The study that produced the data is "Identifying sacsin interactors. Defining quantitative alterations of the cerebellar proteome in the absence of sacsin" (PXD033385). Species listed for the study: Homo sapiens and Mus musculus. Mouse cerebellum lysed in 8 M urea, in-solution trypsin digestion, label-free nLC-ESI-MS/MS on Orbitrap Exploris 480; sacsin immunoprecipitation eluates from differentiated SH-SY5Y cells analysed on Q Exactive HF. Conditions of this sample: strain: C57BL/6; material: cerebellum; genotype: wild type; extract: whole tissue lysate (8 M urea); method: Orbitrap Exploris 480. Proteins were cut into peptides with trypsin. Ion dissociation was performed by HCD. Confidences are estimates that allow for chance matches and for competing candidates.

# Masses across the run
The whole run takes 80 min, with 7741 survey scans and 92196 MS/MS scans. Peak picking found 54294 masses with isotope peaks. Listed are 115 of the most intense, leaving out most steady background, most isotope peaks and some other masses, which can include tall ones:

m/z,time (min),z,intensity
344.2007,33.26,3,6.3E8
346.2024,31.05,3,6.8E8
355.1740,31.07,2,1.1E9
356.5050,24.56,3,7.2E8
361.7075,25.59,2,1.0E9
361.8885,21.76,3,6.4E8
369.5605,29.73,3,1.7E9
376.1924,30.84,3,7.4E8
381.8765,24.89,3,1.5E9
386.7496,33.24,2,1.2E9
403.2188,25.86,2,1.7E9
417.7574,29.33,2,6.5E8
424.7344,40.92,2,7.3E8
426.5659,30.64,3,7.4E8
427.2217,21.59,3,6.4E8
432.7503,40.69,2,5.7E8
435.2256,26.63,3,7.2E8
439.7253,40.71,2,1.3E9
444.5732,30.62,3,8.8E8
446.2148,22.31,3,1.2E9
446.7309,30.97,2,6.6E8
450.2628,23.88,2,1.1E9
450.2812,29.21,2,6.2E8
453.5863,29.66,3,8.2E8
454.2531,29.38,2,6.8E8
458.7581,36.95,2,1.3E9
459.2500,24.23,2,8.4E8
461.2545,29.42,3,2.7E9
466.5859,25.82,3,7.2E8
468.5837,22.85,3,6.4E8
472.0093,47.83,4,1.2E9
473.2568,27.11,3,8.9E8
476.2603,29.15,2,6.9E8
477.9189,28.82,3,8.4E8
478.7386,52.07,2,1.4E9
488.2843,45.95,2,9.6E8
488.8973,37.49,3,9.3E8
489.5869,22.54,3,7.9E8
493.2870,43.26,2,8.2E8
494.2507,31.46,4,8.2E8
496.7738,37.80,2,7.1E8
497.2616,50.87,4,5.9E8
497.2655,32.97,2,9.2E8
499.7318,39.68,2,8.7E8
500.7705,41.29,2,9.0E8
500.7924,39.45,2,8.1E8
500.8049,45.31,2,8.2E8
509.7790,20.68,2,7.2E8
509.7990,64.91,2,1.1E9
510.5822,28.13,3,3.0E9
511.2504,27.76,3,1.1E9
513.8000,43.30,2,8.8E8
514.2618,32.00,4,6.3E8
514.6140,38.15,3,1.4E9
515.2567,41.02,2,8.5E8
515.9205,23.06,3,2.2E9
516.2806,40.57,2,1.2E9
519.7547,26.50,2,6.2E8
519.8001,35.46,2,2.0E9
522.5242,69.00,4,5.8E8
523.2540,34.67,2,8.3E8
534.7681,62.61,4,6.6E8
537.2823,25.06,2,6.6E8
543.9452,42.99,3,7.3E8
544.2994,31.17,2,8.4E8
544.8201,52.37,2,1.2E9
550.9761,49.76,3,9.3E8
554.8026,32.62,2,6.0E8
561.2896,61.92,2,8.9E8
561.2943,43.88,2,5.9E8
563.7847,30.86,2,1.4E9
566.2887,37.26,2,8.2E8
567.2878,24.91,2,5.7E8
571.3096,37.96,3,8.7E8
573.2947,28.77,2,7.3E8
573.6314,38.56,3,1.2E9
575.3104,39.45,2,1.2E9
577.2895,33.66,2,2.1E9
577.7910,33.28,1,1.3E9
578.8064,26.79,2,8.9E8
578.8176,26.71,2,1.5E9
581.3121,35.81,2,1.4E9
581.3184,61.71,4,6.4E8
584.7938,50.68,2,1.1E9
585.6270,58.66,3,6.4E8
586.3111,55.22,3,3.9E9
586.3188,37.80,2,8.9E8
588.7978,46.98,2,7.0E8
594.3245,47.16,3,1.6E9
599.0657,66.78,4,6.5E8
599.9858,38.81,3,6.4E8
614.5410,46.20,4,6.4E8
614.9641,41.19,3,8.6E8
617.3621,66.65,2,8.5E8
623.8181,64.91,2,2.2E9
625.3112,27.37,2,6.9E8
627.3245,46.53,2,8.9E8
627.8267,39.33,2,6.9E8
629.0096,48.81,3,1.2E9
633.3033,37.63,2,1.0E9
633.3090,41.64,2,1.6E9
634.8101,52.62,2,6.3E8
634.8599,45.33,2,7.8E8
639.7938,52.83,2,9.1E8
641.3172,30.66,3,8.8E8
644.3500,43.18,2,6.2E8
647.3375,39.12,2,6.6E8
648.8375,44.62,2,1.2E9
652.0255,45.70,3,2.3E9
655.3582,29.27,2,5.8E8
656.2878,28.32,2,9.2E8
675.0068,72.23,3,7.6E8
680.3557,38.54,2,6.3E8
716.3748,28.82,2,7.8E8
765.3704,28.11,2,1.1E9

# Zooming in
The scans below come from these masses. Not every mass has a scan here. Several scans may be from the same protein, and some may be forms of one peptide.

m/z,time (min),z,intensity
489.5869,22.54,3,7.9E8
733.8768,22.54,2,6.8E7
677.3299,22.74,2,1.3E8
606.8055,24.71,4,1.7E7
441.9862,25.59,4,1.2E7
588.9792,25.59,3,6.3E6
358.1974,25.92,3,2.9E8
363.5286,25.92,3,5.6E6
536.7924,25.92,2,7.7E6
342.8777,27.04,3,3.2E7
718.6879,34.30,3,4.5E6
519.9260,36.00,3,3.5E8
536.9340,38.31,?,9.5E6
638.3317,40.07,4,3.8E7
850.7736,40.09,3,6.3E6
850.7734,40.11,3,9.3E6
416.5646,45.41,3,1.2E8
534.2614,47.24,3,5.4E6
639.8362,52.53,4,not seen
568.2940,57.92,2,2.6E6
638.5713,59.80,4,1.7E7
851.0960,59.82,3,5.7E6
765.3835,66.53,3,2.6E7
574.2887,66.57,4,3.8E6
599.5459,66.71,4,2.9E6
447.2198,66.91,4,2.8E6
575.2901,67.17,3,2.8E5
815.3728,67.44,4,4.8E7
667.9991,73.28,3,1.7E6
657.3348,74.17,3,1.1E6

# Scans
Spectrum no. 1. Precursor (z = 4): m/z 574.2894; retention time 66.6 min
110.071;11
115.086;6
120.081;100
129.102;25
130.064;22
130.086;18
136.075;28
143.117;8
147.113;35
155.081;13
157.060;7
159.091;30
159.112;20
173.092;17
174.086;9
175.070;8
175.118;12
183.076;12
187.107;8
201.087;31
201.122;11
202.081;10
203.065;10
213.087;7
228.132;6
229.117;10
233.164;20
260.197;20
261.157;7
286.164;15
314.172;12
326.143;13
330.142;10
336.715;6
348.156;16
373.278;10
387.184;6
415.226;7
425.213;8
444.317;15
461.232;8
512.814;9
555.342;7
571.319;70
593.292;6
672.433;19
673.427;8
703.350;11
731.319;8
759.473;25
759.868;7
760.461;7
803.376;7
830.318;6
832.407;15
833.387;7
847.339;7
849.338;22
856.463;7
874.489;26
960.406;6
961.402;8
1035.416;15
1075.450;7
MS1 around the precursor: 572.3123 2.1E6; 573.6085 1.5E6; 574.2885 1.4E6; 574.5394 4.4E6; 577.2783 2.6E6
Top hit: EAFLNTEDKGDSLDSVEALIK
How sure: firm
Protein: Spectrin alpha chain, non-erythrocytic 1 (Sptan1, P16546)
Identified fragments: 120.081: immonium F, 147.113: y1+, 201.087: b2+, 874.489: y8+, 129.102: y1-H2O+, 759.473: y7+, 260.197: y2+, 672.433: y6+, 130.086: y1-NH3+, 173.092: a2+, 348.156: b3+, 444.317: y4+, 314.172: int(EAL), 183.076: b2-H2O+, 330.142: b3-H2O+, 373.278: y3+, 461.232: b4+, 856.463: y8-H2O+, 555.342: y5-H2O+, 336.715: y6++, 387.184: int(SVEA)

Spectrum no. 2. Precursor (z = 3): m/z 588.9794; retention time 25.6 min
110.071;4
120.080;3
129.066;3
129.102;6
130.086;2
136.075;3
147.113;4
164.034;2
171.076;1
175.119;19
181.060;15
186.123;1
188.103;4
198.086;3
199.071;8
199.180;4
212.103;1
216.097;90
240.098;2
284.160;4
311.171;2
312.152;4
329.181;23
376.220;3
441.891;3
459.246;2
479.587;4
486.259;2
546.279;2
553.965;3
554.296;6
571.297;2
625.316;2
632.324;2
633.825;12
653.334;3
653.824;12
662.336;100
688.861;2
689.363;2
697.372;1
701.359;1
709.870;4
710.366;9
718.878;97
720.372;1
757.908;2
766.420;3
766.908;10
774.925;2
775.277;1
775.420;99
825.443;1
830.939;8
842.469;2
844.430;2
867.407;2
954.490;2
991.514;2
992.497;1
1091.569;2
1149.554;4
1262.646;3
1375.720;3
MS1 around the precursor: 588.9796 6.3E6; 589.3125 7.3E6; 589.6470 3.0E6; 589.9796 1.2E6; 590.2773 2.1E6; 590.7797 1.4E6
Top hit: SQLLGSAHEVQRFHR
How sure: firm
Protein: Spectrin alpha chain, non-erythrocytic 1 (Sptan1, P16546)
Identified fragments: 662.336: y11++, 775.420: y13++, 718.878: y12++, 216.097: b2+, 329.181: b3+, 175.119: y1+, 633.825: y10++, 653.824: y11-NH3++, 766.908: y13-NH3++, 710.366: y12-NH3++, 830.939: y14-NH3++, 199.071: b2-NH3+, 709.870: y12-H2O++, 110.071: immonium H, 312.152: b3-NH3+, 188.103: a2+, 479.587: y12+++, 766.420: y13-H2O++, 653.334: y11-H2O++, 198.086: b2-H2O+, 120.080: immonium F, 954.490: y7-NH3+, 459.246: y3+, 311.171: b3-H2O+, 546.279: y8-NH3++, 842.469: y6+, 625.316: y10-NH3++, 486.259: y7++, 825.443: y6-NH3+

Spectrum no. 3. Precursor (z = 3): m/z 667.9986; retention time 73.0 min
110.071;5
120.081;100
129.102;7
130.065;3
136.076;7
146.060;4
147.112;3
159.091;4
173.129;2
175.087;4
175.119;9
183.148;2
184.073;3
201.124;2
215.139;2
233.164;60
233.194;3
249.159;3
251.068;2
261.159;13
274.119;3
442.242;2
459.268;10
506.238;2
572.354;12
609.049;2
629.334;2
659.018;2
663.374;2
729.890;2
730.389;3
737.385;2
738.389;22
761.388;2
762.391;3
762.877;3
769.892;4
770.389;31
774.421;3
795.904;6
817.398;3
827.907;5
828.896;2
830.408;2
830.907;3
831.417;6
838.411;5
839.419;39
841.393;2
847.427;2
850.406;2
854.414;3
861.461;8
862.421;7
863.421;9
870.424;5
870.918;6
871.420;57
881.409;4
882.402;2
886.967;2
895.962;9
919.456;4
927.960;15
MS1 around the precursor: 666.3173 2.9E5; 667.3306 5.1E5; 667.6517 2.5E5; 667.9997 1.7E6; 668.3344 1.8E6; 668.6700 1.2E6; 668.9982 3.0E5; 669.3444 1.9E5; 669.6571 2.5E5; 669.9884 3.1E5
Top hit: FLSDFRDLM[+15.9949]SW[+15.9949]INGIR
How sure: good
Protein: Spectrin alpha chain, non-erythrocytic 1 (Sptan1, P16546)
Identified fragments: 120.081: immonium F, 233.164: a2+, 871.420: y14++, 839.419: y14-CH4SO++, 770.389: y12++, 738.389: y12-CH4SO++, 927.960: y15++, 261.159: b2+, 572.354: y5+, 459.268: y4+, 895.962: y15-CH4SO++, 175.119: y1+, 863.421: b7-H2O+, 861.461: y7+, 862.421: y14-H2O++, 795.904: y13-CH4SO++, 827.907: y13++, 881.409: b7+, 159.091: immonium W, 919.456: y15-NH3++, 774.421: y6+, 173.129: int(LS-CO), 761.388: y12-H2O++, 201.124: int(LS), 442.242: y4-NH3+, 506.238: int(SDFR)

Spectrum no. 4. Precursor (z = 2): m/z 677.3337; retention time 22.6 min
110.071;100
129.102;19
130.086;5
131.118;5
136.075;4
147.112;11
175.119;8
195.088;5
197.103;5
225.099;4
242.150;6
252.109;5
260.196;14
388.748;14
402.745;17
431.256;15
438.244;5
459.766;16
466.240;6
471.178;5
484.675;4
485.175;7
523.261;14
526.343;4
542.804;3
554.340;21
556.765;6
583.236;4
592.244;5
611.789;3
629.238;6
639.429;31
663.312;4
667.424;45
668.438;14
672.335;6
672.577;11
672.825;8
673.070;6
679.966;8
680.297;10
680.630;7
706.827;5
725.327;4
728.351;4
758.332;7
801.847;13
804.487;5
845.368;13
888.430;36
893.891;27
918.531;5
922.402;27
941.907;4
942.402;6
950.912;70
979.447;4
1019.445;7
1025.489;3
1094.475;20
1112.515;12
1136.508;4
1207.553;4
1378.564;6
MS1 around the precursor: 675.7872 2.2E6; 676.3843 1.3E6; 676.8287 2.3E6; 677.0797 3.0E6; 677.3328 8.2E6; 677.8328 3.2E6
Top hit: IQSHPESAEDLK
How sure: firm
Protein: Spectrin alpha chain, non-erythrocytic 1 (Sptan1, P16546)
Identified fragments: 110.071: immonium H, 888.430: y8+, 1094.475: b10+, 129.102: y1-H2O+, 260.196: y2+, 1112.515: y10+, 147.112: y1+, 466.240: b4+, 629.238: int(PESAED), 556.765: y10++, 242.150: b2+, 130.086: y1-NH3+, 438.244: a4+, 979.447: b9+, 1207.553: b11+, 1025.489: y9+, 611.789: y11-H2O++

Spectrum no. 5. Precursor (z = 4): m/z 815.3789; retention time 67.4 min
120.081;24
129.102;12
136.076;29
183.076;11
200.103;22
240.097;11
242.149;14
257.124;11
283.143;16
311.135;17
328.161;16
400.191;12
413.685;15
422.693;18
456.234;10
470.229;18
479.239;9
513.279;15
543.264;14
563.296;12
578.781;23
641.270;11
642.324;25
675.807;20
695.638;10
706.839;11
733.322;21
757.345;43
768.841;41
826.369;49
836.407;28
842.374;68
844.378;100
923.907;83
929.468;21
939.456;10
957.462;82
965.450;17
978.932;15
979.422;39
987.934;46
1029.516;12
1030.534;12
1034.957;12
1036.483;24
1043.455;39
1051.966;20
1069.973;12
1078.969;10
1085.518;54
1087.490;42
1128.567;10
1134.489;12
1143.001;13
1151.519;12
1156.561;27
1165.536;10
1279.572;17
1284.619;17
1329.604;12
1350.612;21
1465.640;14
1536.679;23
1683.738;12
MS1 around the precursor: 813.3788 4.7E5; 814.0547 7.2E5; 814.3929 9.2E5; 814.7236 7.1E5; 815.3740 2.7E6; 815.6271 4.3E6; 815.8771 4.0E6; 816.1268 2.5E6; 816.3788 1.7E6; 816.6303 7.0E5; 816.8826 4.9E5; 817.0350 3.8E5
Top hit: RQDLEDSLQAQQYFADANEAESWMREK
How sure: good
Protein: Spectrin alpha chain, non-erythrocytic 1 (Sptan1, P16546)
Identified fragments: 844.378: b7+, 923.907: y15++, 957.462: b8+, 842.374: y14++, 1085.518: b9+, 826.369: b7-H2O+, 987.934: y16++, 757.345: b6+, 1087.490: y18++, 768.841: y13++, 979.422: y16-NH3++, 1043.455: y17-NH3++, 136.076: immonium Y, 836.407: y6+, 1156.561: b10+, 642.324: b5+, 1036.483: y8+, 120.081: immonium F, 1536.679: y13+, 578.781: b10++, 200.103: int(QA), 1350.612: y11+, 929.468: a8+, 733.322: y12++, 675.807: y11++, 1051.966: y17++, 470.229: b8-H2O++, 422.693: b7++, 965.450: y7+, 1284.619: b11+, 1279.572: y10+, 328.161: int(QAQ), 413.685: b7-H2O++, 978.932: y16-H2O++, 513.279: b4+, 1465.640: y12+, 242.149: int(LQ), 543.264: b9++, 1143.001: y19-NH3++, 129.102: y1-H2O+, 1683.738: y14+, 563.296: y4+, 400.191: b3+, 1151.519: y19++, 257.124: int(QQ), 706.839: b12++, 939.456: b8-H2O+, 1078.969: y18-NH3++, 1128.567: a10+, 1165.536: y9+, 479.239: b8++

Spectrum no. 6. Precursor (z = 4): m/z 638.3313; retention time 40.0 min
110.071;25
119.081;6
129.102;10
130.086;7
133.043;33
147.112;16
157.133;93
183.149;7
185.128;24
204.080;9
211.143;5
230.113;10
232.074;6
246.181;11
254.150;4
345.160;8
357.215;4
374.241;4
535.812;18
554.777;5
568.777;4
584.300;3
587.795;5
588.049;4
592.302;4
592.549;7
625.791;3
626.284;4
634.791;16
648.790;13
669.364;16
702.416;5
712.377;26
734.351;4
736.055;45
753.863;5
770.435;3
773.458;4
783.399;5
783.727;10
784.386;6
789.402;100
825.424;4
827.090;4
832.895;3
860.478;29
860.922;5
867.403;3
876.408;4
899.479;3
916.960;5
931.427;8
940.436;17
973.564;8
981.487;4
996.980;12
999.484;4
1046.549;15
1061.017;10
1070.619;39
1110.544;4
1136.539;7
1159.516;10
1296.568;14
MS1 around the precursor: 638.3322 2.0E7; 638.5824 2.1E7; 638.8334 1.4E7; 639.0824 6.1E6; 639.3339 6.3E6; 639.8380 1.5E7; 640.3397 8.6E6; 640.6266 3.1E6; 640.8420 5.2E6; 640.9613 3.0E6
Top hit: ALC[+57.0215]AEADRLQQSHPLSASQIQVK
How sure: firm
Protein: Spectrin alpha chain, non-erythrocytic 1 (Sptan1, P16546)
Identified fragments: 789.402: y21+++, 157.133: a2+, 736.055: y20+++, 1070.619: y10+, 133.043: immonium C(cam), 860.478: y8+, 712.377: y19+++, 110.071: immonium H, 185.128: b2+, 535.812: y10++, 147.112: y1+, 669.364: y18+++, 246.181: y2+, 129.102: y1-H2O+, 204.080: int(C[+57.0215]A-CO), 345.160: b3+, 973.564: y9+, 592.549: y21++++ isotope, 183.149: int(PL-CO), 130.086: y1-NH3+, 232.074: int(C[+57.0215]A), 702.416: y6+, 211.143: int(PL), 773.458: y7+, 592.302: y21++++, 374.241: y3+, 827.090: y22+++, 357.215: y3-NH3+, 1110.544: b10-H2O+, 584.300: int(PLSASQ)

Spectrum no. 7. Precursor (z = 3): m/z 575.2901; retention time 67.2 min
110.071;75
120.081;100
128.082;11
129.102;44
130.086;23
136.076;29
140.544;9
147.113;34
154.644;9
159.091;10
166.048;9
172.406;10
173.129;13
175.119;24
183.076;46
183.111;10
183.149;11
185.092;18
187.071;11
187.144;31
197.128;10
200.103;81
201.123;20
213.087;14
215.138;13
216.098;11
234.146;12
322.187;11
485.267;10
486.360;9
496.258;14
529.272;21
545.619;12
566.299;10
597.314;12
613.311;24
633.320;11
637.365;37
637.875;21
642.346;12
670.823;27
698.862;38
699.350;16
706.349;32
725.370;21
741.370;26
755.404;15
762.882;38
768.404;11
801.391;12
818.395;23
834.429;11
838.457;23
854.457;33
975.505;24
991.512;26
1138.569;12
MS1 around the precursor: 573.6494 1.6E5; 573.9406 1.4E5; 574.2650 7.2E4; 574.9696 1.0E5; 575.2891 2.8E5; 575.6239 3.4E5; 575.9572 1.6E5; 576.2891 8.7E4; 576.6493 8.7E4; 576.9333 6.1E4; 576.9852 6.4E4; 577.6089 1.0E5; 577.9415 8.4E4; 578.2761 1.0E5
Top hit: AQLADSFH[+15.9949]LQQFFR
How sure: fair
Protein: Spectrin alpha chain, non-erythrocytic 1 (Sptan1, P16546), if the peptide is right
Identified fragments: 120.081: immonium F, 200.103: b2+, 110.071: immonium H, 183.076: b2-NH3+, 762.882: y12++, 706.349: y11++, 670.823: y10++, 991.512: y7+, 613.311: y9++, 175.119: y1+, 838.457: y6+, 818.395: y13-NH3++, 725.370: y5+, 496.258: y7++, 597.314: y4+, 1138.569: y8+, 187.071: int(AD), 322.187: y2+

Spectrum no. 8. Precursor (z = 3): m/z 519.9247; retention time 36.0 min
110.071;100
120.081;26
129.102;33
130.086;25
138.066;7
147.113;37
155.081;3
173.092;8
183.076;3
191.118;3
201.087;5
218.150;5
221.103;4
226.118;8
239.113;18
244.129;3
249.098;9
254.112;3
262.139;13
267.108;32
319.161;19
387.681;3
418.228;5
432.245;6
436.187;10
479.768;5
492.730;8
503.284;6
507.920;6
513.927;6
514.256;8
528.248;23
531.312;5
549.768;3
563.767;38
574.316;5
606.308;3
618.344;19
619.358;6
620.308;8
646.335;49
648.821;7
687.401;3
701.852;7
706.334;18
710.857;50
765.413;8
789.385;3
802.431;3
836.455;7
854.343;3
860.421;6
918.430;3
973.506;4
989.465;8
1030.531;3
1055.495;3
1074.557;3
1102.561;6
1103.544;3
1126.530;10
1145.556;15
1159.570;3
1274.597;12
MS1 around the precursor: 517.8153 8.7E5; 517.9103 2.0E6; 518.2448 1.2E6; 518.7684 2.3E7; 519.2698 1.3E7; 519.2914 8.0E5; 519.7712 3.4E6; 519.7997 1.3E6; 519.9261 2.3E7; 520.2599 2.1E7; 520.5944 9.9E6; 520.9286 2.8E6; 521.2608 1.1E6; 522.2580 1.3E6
Top hit: HEGFERDLAALGDK
How sure: firm
Protein: Spectrin alpha chain, non-erythrocytic 1 (Sptan1, P16546)
Identified fragments: 110.071: immonium H, 710.857: y13++, 646.335: y12++, 563.767: b10++, 147.113: y1+, 129.102: y1-H2O+, 267.108: b2+, 120.081: immonium F, 130.086: y1-NH3+, 528.248: b9++, 319.161: y3+, 239.113: a2+, 706.334: b13++, 262.139: y2+, 1126.530: b10+, 436.187: b7++, 249.098: b2-H2O+, 514.256: p-NH3+++, 620.308: b11++, 492.730: b8++, 648.821: b12++, 701.852: y13-H2O++, 432.245: y4+, 513.927: p-H2O+++, 503.284: y5+, 479.768: y9++, 574.316: y6+, 244.129: y2-H2O+, 687.401: y7+, 1055.495: b9+, 854.343: b7-NH3+, 802.431: y8+
Apparently also in the isolation window: EAAFSLAEAK [z=2] - 201.087: b2+, 218.150: y2+, 418.228: y4+, 531.312: y5+, 618.344: y6+, 765.413: y7+, 836.455: y8+

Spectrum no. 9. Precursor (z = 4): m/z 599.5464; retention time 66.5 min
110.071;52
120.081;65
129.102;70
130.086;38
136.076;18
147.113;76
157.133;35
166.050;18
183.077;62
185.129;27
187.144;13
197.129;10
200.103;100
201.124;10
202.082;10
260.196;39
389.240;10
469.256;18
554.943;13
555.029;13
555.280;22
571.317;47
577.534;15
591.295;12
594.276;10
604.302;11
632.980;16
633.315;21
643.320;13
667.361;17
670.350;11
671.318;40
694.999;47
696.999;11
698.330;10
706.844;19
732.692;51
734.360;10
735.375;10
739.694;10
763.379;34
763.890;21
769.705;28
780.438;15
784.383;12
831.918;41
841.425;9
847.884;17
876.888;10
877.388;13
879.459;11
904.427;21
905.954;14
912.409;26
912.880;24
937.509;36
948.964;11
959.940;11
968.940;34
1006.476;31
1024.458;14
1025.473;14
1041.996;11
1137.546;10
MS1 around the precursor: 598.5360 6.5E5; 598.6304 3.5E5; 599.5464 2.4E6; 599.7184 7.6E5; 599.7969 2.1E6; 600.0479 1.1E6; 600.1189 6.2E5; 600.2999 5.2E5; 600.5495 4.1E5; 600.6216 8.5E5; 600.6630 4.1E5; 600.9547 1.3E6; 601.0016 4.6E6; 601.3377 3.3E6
Top hit: AQLADSFHLQQFFRDSDELK
How sure: firm
Protein: Spectrin alpha chain, non-erythrocytic 1 (Sptan1, P16546)
Identified fragments: 200.103: b2+, 147.113: y1+, 129.102: y1-H2O+, 120.081: immonium F, 183.077: b2-NH3+, 110.071: immonium H, 732.692: y18+++, 694.999: y17+++, 831.918: y13++, 671.318: y16+++, 260.196: y2+, 130.086: y1-NH3+, 157.133: int(LA-CO), 763.379: y12++, 1006.476: y16++, 185.129: int(LA), 555.280: y13+++ isotope, 633.315: y15+++ isotope, 706.844: y11++, 632.980: y15+++, 554.943: y13+++, 591.295: y5+, 948.964: y15++, 1041.996: y17++, 698.330: y11-NH3++, 389.240: y3+

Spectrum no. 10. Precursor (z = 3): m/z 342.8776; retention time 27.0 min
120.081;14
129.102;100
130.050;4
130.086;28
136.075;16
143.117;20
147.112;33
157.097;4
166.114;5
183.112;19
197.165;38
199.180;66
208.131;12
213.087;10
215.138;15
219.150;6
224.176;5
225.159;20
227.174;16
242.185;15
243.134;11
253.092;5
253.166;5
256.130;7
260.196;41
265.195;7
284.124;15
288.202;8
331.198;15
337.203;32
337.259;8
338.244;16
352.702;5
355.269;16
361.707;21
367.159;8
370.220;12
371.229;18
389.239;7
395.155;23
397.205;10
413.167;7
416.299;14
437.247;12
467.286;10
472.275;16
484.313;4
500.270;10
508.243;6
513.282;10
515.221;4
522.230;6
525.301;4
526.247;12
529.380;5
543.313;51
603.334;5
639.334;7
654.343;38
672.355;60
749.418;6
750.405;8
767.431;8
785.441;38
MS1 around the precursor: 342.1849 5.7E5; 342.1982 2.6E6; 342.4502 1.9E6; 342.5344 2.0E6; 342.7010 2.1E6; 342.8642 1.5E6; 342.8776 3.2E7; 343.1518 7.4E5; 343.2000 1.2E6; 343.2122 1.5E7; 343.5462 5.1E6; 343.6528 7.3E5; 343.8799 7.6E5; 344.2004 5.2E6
Top hit: KLLEAT[-18.0106]ELK
How sure: good
Protein: Spectrin alpha chain, non-erythrocytic 1 (Sptan1, P16546)
Identified fragments: 129.102: y1-H2O+, 199.180: int(LL-CO), 672.355: y6+, 543.313: y5+, 260.196: y2+, 654.343: y6-H2O+, 785.441: y7+, 147.112: y1+, 337.203: p-NH3+++, 130.086: y1-NH3+, 225.159: b2-NH3+, 371.229: y3-H2O+, 355.269: b3+, 227.174: int(LL), 338.244: b3-NH3+, 472.275: y4+, 215.138: int(LE-CO), 284.124: int(EAT[-18.0106]), 242.185: b2+, 243.134: int(LE), 467.286: b4-NH3+, 397.205: int(LEAT[-18.0106]), 213.087: int(T[-18.0106]E), 767.431: b7+, 337.259: b3-H2O+, 750.405: b7-NH3+, 389.239: y3+, 413.167: int(EAT[-18.0106]E), 749.418: b7-H2O+, 224.176: b2-H2O+, 525.301: y5-H2O+, 484.313: b4+

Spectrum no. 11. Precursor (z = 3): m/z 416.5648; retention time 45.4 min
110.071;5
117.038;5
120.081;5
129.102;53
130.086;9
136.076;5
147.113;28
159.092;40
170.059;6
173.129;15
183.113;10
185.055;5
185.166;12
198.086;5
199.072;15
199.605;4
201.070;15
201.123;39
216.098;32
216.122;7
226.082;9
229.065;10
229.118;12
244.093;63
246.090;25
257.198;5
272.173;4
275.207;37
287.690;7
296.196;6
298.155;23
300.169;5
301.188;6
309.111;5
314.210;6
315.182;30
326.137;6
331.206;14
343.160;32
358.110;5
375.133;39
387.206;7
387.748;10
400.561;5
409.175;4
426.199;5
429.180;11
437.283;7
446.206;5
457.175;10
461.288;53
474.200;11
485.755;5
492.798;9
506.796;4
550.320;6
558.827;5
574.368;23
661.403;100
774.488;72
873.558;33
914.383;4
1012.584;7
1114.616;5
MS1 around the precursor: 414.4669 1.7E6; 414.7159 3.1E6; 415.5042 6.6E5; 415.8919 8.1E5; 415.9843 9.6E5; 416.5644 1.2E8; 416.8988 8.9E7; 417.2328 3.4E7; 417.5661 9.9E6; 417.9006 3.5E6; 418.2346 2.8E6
Top hit: MNEVISLWKK
How sure: firm
Protein: Spectrin alpha chain, non-erythrocytic 1 (Sptan1, P16546)
Identified fragments: 661.403: y5+, 774.488: y6+, 244.093: int(NE), 129.102: y1-H2O+, 461.288: y3+, 159.092: immonium W, 375.133: b3+, 201.123: int(IS), 275.207: y2+, 873.558: y7+, 216.098: int(NE-CO), 343.160: int(NEV), 315.182: int(WK), 147.113: y1+, 246.090: b2+, 574.368: y4+, 173.129: int(IS-CO), 331.206: y5++, 229.118: int(EV), 474.200: b4+, 457.175: b4-NH3+, 183.113: int(IS-H2O), 229.065: b2-NH3+, 387.748: y6++, 492.798: y8-H2O++, 226.082: int(NE-H2O), 130.086: y1-NH3+, 437.283: y7++, 387.206: int(SLW), 287.690: y4++, 296.196: int(ISL-H2O), 314.210: int(ISL), 558.827: y9++, 257.198: y2-H2O+, 358.110: b3-NH3+, 300.169: int(LW), 446.206: a4+

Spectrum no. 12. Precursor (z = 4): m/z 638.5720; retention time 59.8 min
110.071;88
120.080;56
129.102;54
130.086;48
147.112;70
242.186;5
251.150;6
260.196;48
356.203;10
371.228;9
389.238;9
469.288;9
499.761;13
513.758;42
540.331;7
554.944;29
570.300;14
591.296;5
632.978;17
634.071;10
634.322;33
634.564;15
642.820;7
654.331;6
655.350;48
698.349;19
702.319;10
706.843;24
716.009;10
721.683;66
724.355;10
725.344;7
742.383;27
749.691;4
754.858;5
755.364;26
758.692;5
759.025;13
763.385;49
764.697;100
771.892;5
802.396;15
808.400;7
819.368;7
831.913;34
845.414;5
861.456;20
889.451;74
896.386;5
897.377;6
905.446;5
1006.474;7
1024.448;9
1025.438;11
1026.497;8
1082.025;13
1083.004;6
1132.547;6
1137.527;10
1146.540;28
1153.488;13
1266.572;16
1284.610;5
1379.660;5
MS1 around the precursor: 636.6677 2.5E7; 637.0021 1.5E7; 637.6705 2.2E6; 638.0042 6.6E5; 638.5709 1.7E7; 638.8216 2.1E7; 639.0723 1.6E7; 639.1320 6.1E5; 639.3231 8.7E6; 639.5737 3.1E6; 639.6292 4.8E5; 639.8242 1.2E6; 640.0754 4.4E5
Compared with scan 9, this peptide measures about 156.10 Da heavier. Shared peaks include scan 9's y3+, y5+, y11++, y12++, y13++, y13+++, y15+++ and y16++. Shifted by that mass: that scan's b2+ to 356.203 (b3+ here).
Top hit: RAQLADSFHLQQFFRDSDELK
How sure: firm
Protein: Spectrin alpha chain, non-erythrocytic 1 (Sptan1, P16546)
Identified fragments: 764.697: b19+++, 110.071: immonium H, 889.451: b8+, 147.112: y1+, 721.683: b18+++, 120.080: immonium F, 129.102: y1-H2O+, 763.385: y12++, 655.350: b6+, 130.086: y1-NH3+, 260.196: y2+, 513.758: b9++, 831.913: y13++, 554.944: y13+++, 1146.540: b19++, 742.383: b7+, 706.843: y11++, 861.456: a8+, 632.978: y15+++, 802.396: b20+++, 570.300: b10++, 1082.025: b18++, 634.071: p-H2O++++, 1137.527: b19-H2O++, 356.203: b3+, 469.288: b4+, 371.228: y3-H2O+, 389.238: y3+, 1006.474: y16++, 654.331: b16+++, 251.150: int(HL), 242.186: y2-H2O+, 591.296: y5+, 905.446: y14++, 1284.610: y10+, 771.892: b13++

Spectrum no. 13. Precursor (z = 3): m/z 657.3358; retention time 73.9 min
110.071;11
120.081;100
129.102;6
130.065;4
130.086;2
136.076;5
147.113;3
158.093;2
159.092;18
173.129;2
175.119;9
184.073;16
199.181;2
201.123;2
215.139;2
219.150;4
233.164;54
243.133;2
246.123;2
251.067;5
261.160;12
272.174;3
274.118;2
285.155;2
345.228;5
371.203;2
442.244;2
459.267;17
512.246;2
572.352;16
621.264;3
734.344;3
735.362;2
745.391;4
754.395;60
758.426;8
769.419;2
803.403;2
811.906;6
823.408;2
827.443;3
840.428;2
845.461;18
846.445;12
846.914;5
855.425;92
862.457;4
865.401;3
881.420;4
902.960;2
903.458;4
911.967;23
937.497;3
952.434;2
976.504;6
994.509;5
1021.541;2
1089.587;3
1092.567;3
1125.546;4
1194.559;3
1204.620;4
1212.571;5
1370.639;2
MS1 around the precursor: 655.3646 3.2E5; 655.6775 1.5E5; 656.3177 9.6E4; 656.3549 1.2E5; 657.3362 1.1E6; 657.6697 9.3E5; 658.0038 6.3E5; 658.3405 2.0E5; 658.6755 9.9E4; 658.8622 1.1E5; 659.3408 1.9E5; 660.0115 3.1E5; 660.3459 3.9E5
Against scan 3, this peptide measures about 31.99 Da lighter. Recurring here: that scan's b2+, b7+, y1+, y4+ and y5+. Moved by the same mass, divided by the ion's charge: that scan's y12++ to 754.395, y13++ to 811.906, y14++ to 855.425, y15++ to 911.967.
Top hit: FLSDFRDLMSWINGIR
How sure: firm
Protein: Spectrin alpha chain, non-erythrocytic 1 (Sptan1, P16546)
Identified fragments: 120.081: immonium F, 855.425: y14++, 754.395: y12++, 233.164: a2+, 911.967: y15++, 845.461: y7+, 159.092: immonium W, 459.267: y4+, 572.352: y5+, 261.160: b2+, 175.119: y1+, 758.426: y6+, 811.906: y13++, 976.504: y8+, 1212.571: b10+, 846.914: y14-NH3++, 345.228: y3+, 903.458: y15-NH3++, 881.420: b7+, 1125.546: b9+, 1204.620: y10+, 745.391: y12-H2O++, 1194.559: b10-H2O+, 1089.587: y9+, 246.123: int(SW-CO), 201.123: int(LS), 158.093: y1-NH3+, 274.118: int(SW), 803.403: y13-NH3++, 902.960: y15-H2O++, 371.203: y6-NH3++, 442.244: y4-NH3+, 285.155: int(ING), 173.129: int(LS-CO)

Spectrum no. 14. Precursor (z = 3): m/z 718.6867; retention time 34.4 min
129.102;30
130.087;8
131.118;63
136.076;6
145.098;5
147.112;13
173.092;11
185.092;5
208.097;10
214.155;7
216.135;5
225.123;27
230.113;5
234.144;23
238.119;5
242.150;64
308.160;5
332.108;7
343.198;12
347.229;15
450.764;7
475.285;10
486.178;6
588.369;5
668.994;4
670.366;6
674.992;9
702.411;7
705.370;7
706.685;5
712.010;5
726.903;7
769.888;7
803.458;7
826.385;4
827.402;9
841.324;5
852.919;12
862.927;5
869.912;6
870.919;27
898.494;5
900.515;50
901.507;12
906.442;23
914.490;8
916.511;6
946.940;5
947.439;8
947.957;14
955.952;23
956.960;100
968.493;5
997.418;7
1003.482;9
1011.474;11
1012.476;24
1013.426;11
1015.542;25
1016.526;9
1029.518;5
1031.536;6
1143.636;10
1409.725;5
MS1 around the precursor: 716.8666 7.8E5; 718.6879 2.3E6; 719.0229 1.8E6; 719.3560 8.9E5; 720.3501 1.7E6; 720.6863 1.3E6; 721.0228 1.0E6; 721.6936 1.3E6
Top hit: no confident match

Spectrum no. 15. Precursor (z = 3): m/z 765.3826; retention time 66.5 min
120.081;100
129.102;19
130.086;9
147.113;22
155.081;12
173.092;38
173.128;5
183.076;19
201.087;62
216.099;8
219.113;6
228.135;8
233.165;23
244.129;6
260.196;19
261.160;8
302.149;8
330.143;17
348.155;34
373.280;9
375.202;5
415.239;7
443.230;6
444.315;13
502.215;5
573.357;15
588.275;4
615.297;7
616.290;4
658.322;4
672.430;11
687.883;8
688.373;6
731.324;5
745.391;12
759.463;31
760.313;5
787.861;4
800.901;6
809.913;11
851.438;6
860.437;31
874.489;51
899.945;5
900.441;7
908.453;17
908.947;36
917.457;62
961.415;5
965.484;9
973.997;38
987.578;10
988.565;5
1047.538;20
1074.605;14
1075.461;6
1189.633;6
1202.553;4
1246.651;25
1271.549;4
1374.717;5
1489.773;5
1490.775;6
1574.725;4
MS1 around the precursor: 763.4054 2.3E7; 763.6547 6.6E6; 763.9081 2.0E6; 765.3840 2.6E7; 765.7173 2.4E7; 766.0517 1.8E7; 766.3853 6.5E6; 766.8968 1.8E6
The same neutral mass as scan 1, at another charge and at about the same time. Recurring here: scan 1's b3+, y1+, y2+, y3+, y4+, y6+, y7+ and y8+.
Top hit: EAFLNTEDKGDSLDSVEALIK
How sure: firm
Protein: Spectrin alpha chain, non-erythrocytic 1 (Sptan1, P16546)
Identified fragments: 120.081: immonium F, 917.457: y17++, 201.087: b2+, 874.489: y8+, 973.997: y18++, 173.092: a2+, 908.947: y17-NH3++, 348.155: b3+, 759.463: y7+, 860.437: y16++, 1246.651: y12+, 233.165: int(FL-CO), 147.113: y1+, 1047.538: y19++, 183.076: b2-H2O+, 260.196: y2+, 129.102: y1-H2O+, 908.453: y17-H2O++, 330.143: b3-H2O+, 573.357: y5+, 1074.605: y10+, 444.315: y4+, 745.391: y14++, 672.430: y6+, 809.913: y15++, 987.578: y9+, 373.280: y3+, 965.484: y18-NH3++, 130.086: y1-NH3+, 687.883: y13++, 228.135: int(LN), 261.160: int(FL), 216.099: int(NT), 800.901: y15-H2O++, 851.438: y16-H2O++, 1189.633: y11+, 244.129: int(DK), 1490.775: y14+ isotope, 219.113: int(AF), 443.230: b4-H2O+, 1489.773: y14+, 375.202: int(FLN), 658.322: b6-H2O+

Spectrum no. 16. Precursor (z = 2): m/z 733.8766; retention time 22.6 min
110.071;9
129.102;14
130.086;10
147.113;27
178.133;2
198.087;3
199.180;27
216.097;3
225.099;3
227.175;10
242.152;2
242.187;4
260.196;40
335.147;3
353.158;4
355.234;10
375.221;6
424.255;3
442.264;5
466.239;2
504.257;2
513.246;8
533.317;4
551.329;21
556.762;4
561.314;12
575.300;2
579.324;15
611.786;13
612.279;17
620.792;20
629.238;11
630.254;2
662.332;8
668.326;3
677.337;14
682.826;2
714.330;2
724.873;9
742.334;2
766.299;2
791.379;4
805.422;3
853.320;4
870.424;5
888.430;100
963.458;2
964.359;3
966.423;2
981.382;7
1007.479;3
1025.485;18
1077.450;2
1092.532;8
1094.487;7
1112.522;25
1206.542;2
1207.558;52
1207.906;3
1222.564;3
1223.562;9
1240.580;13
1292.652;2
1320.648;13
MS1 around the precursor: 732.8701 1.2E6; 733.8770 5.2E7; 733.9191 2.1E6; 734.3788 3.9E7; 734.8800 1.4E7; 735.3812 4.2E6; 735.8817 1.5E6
Against scan 4, the neutral mass is about 113.09 Da heavier. The peaks in common include that scan's y1+, y2+, y8+, y9+, y10+ and y10++. Moved by the same mass: scan 4's b2+ to 355.234 (b3+ here), b4+ to 579.324 (b5+ here), b9+ to 1092.532 (b10+ here), b10+ to 1207.558 (b11+ here), b11+ to 1320.648 (b12+ here).
Top hit: LIQSHPESAEDLK
How sure: firm
Protein: Spectrin alpha chain, non-erythrocytic 1 (Sptan1, P16546)
Identified fragments: 888.430: y8+, 1207.558: b11+, 260.196: y2+, 199.180: a2+, 147.113: y1+, 1112.522: y10+, 551.329: a5+, 620.792: y11++, 1025.485: y9+, 612.279: y11-NH3++, 579.324: b5+, 677.337: y12++, 129.102: y1-H2O+, 1320.648: b12+, 1240.580: y11+, 611.786: y11-H2O++, 561.314: b5-H2O+, 629.238: int(PESAED), 227.175: b2+, 355.234: b3+, 130.086: y1-NH3+, 724.873: p-H2O++, 1223.562: y11-NH3+, 110.071: immonium H, 513.246: y9++, 662.332: y6+, 1092.532: b10+, 375.221: y3+, 442.264: b4+, 870.424: y8-H2O+, 556.762: y10++, 242.187: y2-H2O+, 791.379: y7+, 353.158: int(QSH), 1007.479: y9-H2O+, 1222.564: y11-H2O+, 198.087: int(QS-H2O), 424.255: b4-H2O+, 225.099: int(SH), 335.147: int(QSH-H2O), 216.097: int(QS), 805.422: b7+, 668.326: y12-H2O++, 575.300: y5+, 504.257: y4+, 242.152: int(IQ), 1292.652: a12+, 466.239: int(IQSH)

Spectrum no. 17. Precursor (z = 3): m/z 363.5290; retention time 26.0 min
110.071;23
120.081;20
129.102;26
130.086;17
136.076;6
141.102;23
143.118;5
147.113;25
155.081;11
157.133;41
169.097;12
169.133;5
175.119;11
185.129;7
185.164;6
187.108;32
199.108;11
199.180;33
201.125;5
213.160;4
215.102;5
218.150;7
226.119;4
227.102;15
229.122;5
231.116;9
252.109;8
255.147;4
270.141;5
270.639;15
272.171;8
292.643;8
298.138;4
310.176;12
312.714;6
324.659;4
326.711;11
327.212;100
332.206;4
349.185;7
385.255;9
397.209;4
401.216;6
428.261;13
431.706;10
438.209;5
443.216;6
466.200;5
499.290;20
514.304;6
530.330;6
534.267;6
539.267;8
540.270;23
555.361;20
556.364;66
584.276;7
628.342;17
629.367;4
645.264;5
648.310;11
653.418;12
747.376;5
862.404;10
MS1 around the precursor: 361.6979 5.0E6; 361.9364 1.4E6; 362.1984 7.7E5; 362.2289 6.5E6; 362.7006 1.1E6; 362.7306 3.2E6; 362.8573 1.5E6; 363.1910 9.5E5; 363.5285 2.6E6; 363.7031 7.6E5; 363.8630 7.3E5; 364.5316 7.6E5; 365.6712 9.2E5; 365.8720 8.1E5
Top hit: unidentified

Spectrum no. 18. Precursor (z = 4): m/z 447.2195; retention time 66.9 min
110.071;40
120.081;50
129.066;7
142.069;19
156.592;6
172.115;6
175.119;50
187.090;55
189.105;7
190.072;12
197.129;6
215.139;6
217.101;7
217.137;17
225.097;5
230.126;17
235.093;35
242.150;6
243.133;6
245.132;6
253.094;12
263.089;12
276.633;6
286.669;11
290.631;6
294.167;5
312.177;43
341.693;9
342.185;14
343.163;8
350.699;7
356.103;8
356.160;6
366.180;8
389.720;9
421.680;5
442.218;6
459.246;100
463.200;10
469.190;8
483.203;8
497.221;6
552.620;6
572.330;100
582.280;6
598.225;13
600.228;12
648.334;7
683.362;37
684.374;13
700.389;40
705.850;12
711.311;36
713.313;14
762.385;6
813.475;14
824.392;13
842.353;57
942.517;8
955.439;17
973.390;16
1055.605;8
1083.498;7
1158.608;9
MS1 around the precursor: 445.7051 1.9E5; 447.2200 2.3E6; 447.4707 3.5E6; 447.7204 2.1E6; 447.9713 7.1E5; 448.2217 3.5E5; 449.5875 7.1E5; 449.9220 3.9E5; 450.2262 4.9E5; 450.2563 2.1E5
Top hit: MMLDHCLELQLFHR
How sure: firm
Protein: Spectrin alpha chain, non-erythrocytic 1 (Sptan1, P16546)
Identified fragments: 572.330: y4+, 459.246: y3+, 175.119: y1+, 120.081: immonium F, 312.177: y2+, 110.071: immonium H, 700.389: y5+, 683.362: y5-NH3+, 235.093: a2+, 217.137: int(ML-CO), 230.126: y3++, 973.390: b8+, 813.475: y6+, 342.185: y5-NH3++, 253.094: int(DH), 705.850: y11++, 263.089: b2+, 286.669: y4++, 1158.608: y9+, 483.203: int(HCLE), 356.103: int(DHC), 942.517: y7+, 1055.605: y8+, 366.180: int(LDH), 350.699: y5++, 648.334: y10++, 217.101: int(CL), 189.105: int(CL-CO), 242.150: int(LQ), 245.132: int(ML), 497.221: int(MLDH), 215.139: int(LE-CO), 156.592: y2++, 442.218: y3-NH3+, 243.133: int(LE), 762.385: y12++, 294.167: y2-H2O+, 225.097: int(DH-CO)

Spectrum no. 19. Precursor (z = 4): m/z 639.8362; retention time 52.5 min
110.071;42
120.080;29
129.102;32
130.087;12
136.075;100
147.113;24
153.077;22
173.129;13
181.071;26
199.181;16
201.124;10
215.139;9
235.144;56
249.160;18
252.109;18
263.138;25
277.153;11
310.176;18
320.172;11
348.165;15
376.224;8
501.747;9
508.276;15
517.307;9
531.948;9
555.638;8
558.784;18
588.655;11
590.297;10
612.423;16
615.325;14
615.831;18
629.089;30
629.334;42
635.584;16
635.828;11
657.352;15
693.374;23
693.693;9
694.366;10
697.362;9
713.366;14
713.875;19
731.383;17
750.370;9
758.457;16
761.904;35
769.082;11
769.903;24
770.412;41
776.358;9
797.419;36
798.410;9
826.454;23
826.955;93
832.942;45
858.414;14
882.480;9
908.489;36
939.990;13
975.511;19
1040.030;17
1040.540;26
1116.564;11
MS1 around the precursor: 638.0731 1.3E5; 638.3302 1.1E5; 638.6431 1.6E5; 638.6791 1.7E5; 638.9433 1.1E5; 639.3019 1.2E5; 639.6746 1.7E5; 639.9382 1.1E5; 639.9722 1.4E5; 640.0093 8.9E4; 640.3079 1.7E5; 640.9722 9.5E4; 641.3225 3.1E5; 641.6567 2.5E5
Top hit: [+43.0058]-HALLEADVAAHQDRIDGITIQAR
How sure: fair
Protein: Spectrin alpha chain, non-erythrocytic 1 (Sptan1, P16546), if the peptide is right
Identified fragments: 832.942: y15++, 110.071: immonium H, 797.419: y14++, 761.904: y13++, 181.071: b1+, 1040.540: y19++ isotope, 693.374: y12++, 153.077: a1+, 975.511: y18++, 252.109: b2+, 1040.030: y19++, 731.383: y20+++, 758.457: y7+, 635.584: p-NH3++++, 508.276: y13+++, 939.990: y17++, 769.082: y21+++, 588.655: y16+++, 693.693: y19+++, 882.480: y16++, 531.948: y14+++, 555.638: y15+++

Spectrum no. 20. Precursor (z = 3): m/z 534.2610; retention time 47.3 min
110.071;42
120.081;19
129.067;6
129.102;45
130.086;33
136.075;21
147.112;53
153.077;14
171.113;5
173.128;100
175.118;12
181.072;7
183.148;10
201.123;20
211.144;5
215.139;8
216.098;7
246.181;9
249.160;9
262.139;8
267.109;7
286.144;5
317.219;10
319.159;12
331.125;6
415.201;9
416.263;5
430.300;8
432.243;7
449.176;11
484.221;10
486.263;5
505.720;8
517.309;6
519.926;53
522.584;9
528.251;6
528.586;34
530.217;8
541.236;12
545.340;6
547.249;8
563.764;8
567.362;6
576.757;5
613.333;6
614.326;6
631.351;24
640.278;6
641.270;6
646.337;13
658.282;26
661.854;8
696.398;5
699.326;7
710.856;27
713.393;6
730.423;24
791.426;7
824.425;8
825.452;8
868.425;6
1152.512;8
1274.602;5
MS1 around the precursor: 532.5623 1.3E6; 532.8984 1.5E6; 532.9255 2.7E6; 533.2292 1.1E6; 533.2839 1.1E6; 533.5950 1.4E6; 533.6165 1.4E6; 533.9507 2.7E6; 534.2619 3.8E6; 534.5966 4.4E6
Top hit: [+43.0058]-HEGFERDLAALGDK
How sure: tentative
Protein: Spectrin alpha chain, non-erythrocytic 1 (Sptan1, P16546), if the peptide is right
Identified fragments: 147.112: y1+, 129.102: y1-H2O+, 110.071: immonium H, 528.586: p-NH3+++, 130.086: y1-NH3+, 710.856: y13++, 120.081: immonium F, 153.077: a1+, 646.337: y12++, 541.236: b9-NH3++, 319.159: y3+, 449.176: b7-NH3++, 1152.512: b10-NH3+, 505.720: b8-NH3++, 262.139: y2+, 181.072: b1+, 432.243: y4+, 528.251: p-H2O+++, 576.757: b10-NH3++

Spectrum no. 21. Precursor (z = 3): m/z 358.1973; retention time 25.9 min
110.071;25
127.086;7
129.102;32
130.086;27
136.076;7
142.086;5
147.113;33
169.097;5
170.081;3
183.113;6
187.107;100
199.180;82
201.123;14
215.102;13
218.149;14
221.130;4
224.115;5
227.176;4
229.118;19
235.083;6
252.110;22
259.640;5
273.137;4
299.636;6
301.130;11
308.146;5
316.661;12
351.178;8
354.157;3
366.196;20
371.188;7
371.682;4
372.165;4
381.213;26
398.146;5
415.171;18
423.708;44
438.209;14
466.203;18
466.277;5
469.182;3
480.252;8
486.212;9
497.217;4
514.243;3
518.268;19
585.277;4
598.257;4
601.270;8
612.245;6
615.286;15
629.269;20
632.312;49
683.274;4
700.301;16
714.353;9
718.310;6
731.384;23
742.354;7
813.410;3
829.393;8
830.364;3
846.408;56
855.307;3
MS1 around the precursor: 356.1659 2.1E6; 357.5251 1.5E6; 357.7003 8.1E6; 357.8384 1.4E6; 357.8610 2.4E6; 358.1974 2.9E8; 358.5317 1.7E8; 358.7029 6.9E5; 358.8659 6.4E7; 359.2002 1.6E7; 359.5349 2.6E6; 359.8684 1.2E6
Top hit: LIDVNHYAK
How sure: firm
Protein: Spectrin alpha chain, non-erythrocytic 1 (Sptan1, P16546)
Identified fragments: 187.107: int(DV-CO), 199.180: a2+, 846.408: y7+, 632.312: y5+, 423.708: y7++, 147.113: y1+, 129.102: y1-H2O+, 130.086: y1-NH3+, 381.213: y3+, 110.071: immonium H, 731.384: y6+, 252.110: int(NH), 366.196: y6++, 229.118: int(ID), 518.268: y4+, 466.203: int(DVNH), 415.171: int(NHY), 615.286: y5-NH3+, 201.123: y2-NH3+, 218.149: y2+, 215.102: int(DV), 316.661: y5++, 301.130: int(HY), 714.353: y6-NH3+, 486.212: int(NHYA), 351.178: int(VNH), 480.252: y8++, 136.076: immonium Y, 224.115: int(NH-CO), 259.640: y4++, 308.146: y5-NH3++, 273.137: int(HY-CO), 372.165: int(HYA), 227.176: b2+, 514.243: int(VNHY)

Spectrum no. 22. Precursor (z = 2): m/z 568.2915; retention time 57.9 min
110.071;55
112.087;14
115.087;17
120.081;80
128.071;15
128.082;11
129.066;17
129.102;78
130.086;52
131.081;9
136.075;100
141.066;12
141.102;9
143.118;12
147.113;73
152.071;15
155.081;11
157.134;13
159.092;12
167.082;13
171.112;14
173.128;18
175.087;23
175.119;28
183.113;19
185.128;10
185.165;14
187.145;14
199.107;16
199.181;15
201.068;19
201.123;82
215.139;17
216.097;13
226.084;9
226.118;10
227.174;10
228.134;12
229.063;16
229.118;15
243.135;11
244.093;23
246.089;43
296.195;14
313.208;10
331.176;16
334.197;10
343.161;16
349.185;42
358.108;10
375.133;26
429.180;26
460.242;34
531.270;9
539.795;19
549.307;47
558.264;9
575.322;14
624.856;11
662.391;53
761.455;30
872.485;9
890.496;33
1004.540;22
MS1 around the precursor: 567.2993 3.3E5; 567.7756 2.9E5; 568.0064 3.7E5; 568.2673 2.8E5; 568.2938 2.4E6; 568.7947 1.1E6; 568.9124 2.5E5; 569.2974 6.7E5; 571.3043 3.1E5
Relative to scan 11, the neutral mass is about 112.10 Da lighter. The peaks in common include scan 11's b2+, b3+ and y1+. Moved by the same mass: scan 11's y3+ to 349.185 (y2+ here), y5+ to 549.307 (y4+ here), y6+ to 662.391 (y5+ here), y7+ to 761.455 (y6+ here).
Top hit: MNEVISLW[+15.9949]K
How sure: good
Protein: Spectrin alpha chain, non-erythrocytic 1 (Sptan1, P16546)
Identified fragments: 129.102: y1-H2O+, 147.113: y1+, 662.391: y5+, 130.086: y1-NH3+, 549.307: y4+, 246.089: b2+, 349.185: y2+, 890.496: y7+, 761.455: y6+, 375.133: b3+, 1004.540: y8+, 229.063: b2-NH3+, 331.176: y2-H2O+, 343.161: int(NEV), 159.092: immonium W, 358.108: b3-NH3+, 872.485: y7-H2O+

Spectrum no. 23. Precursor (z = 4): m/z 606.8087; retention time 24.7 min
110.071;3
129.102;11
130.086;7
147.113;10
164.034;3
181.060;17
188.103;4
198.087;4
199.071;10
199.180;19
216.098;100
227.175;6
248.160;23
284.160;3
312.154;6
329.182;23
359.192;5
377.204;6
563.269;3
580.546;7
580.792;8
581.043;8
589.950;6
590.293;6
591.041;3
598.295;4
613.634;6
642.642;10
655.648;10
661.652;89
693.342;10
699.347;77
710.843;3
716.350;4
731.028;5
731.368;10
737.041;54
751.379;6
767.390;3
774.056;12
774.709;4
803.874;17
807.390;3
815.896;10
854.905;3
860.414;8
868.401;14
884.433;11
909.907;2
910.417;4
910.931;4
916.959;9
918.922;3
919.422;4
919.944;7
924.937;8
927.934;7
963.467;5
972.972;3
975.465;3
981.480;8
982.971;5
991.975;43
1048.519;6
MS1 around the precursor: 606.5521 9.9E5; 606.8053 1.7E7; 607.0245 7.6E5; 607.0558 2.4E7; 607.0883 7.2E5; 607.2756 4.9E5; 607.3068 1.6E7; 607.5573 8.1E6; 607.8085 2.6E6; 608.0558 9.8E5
Against scan 2, this peptide measures about 659.29 Da heavier. The peaks in common include scan 2's b2+ and b3+. Shifted by that mass, divided by the ion's charge: scan 2's y7++ to 815.896 (y13++ here), y10++ to 963.467 (y16++ here), y11++ to 991.975 (y17++ here), y12++ to 1048.519 (y18++ here), y12+++ to 699.347 (y18+++ here).
Top hit: SQLLGSAHEVQRFHRDADETK
How sure: good
Protein: Spectrin alpha chain, non-erythrocytic 1 (Sptan1, P16546)
Identified fragments: 216.098: b2+, 661.652: y17+++, 699.347: y18+++, 737.041: y19+++, 991.975: y17++, 248.160: y2+, 329.182: b3+, 199.180: int(LL-CO), 884.433: y14++, 129.102: y1-H2O+, 642.642: y16+++, 147.113: y1+, 815.896: y13++, 199.071: b2-NH3+, 919.944: y15++, 130.086: y1-NH3+, 589.950: y14+++, 613.634: y15+++, 312.154: b3-NH3+, 1048.519: y18++, 377.204: y3+, 751.379: y12++, 227.175: int(LL), 982.971: y17-H2O++, 963.467: y16++, 359.192: y3-H2O+, 198.087: b2-H2O+, 188.103: a2+, 563.269: y5+, 807.390: y13-NH3++, 110.071: immonium H

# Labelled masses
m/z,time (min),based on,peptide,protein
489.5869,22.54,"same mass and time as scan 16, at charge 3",LIQSHPESAEDLK,Sptan1
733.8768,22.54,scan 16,LIQSHPESAEDLK,Sptan1
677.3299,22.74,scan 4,IQSHPESAEDLK,Sptan1
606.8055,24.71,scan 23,SQLLGSAHEVQRFHRDADETK,Sptan1
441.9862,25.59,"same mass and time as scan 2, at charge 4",SQLLGSAHEVQRFHR,Sptan1
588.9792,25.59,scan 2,SQLLGSAHEVQRFHR,Sptan1
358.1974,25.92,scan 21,LIDVNHYAK,Sptan1
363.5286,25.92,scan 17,no label,-
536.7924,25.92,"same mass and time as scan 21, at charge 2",LIDVNHYAK,Sptan1
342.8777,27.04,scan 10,KLLEAT[-18.0106]ELK,Sptan1
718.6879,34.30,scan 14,no label,-
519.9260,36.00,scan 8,HEGFERDLAALGDK,Sptan1
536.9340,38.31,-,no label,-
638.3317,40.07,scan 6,ALC[+57.0215]AEADRLQQSHPLSASQIQVK,Sptan1
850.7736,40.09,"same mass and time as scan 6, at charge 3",ALC[+57.0215]AEADRLQQSHPLSASQIQVK,Sptan1
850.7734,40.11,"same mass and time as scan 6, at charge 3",ALC[+57.0215]AEADRLQQSHPLSASQIQVK,Sptan1
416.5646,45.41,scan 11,MNEVISLWKK,Sptan1
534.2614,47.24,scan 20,[+43.0058]-HEGFERDLAALGDK (only a guess),"Sptan1, if the peptide is right"
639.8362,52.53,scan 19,[+43.0058]-HALLEADVAAHQDRIDGITIQAR (uncertain),"Sptan1, if the peptide is right"
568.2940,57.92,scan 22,MNEVISLW[+15.9949]K,Sptan1
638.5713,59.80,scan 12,RAQLADSFHLQQFFRDSDELK,Sptan1
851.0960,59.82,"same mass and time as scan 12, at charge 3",RAQLADSFHLQQFFRDSDELK,Sptan1
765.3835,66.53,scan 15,EAFLNTEDKGDSLDSVEALIK,Sptan1
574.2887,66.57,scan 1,EAFLNTEDKGDSLDSVEALIK,Sptan1
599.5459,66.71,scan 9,AQLADSFHLQQFFRDSDELK,Sptan1
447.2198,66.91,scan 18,MMLDHCLELQLFHR,Sptan1
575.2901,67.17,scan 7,AQLADSFH[+15.9949]LQQFFR (uncertain),"Sptan1, if the peptide is right"
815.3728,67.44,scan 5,RQDLEDSLQAQQYFADANEAESWMREK,Sptan1
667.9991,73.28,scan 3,FLSDFRDLM[+15.9949]SW[+15.9949]INGIR,Sptan1
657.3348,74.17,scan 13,FLSDFRDLMSWINGIR,Sptan1

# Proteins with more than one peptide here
- Scans 1, 2, 3, 4, 5, 6, 8, 9, 10, 11, 12, 13, 15, 16, 18, 21, 22 and 23: 16 peptides of Spectrin alpha chain, non-erythrocytic 1 (Sptan1, P16546). These scans cover residues 313-335, 566-586, 638-646, 653-670, 883-909, 1226-1246, 1275-1288, 1299-1311, 1344-1359, 1439-1452 and 1465-1485 of its 2472 residues. Scans 7, 19 and 20 may belong here too.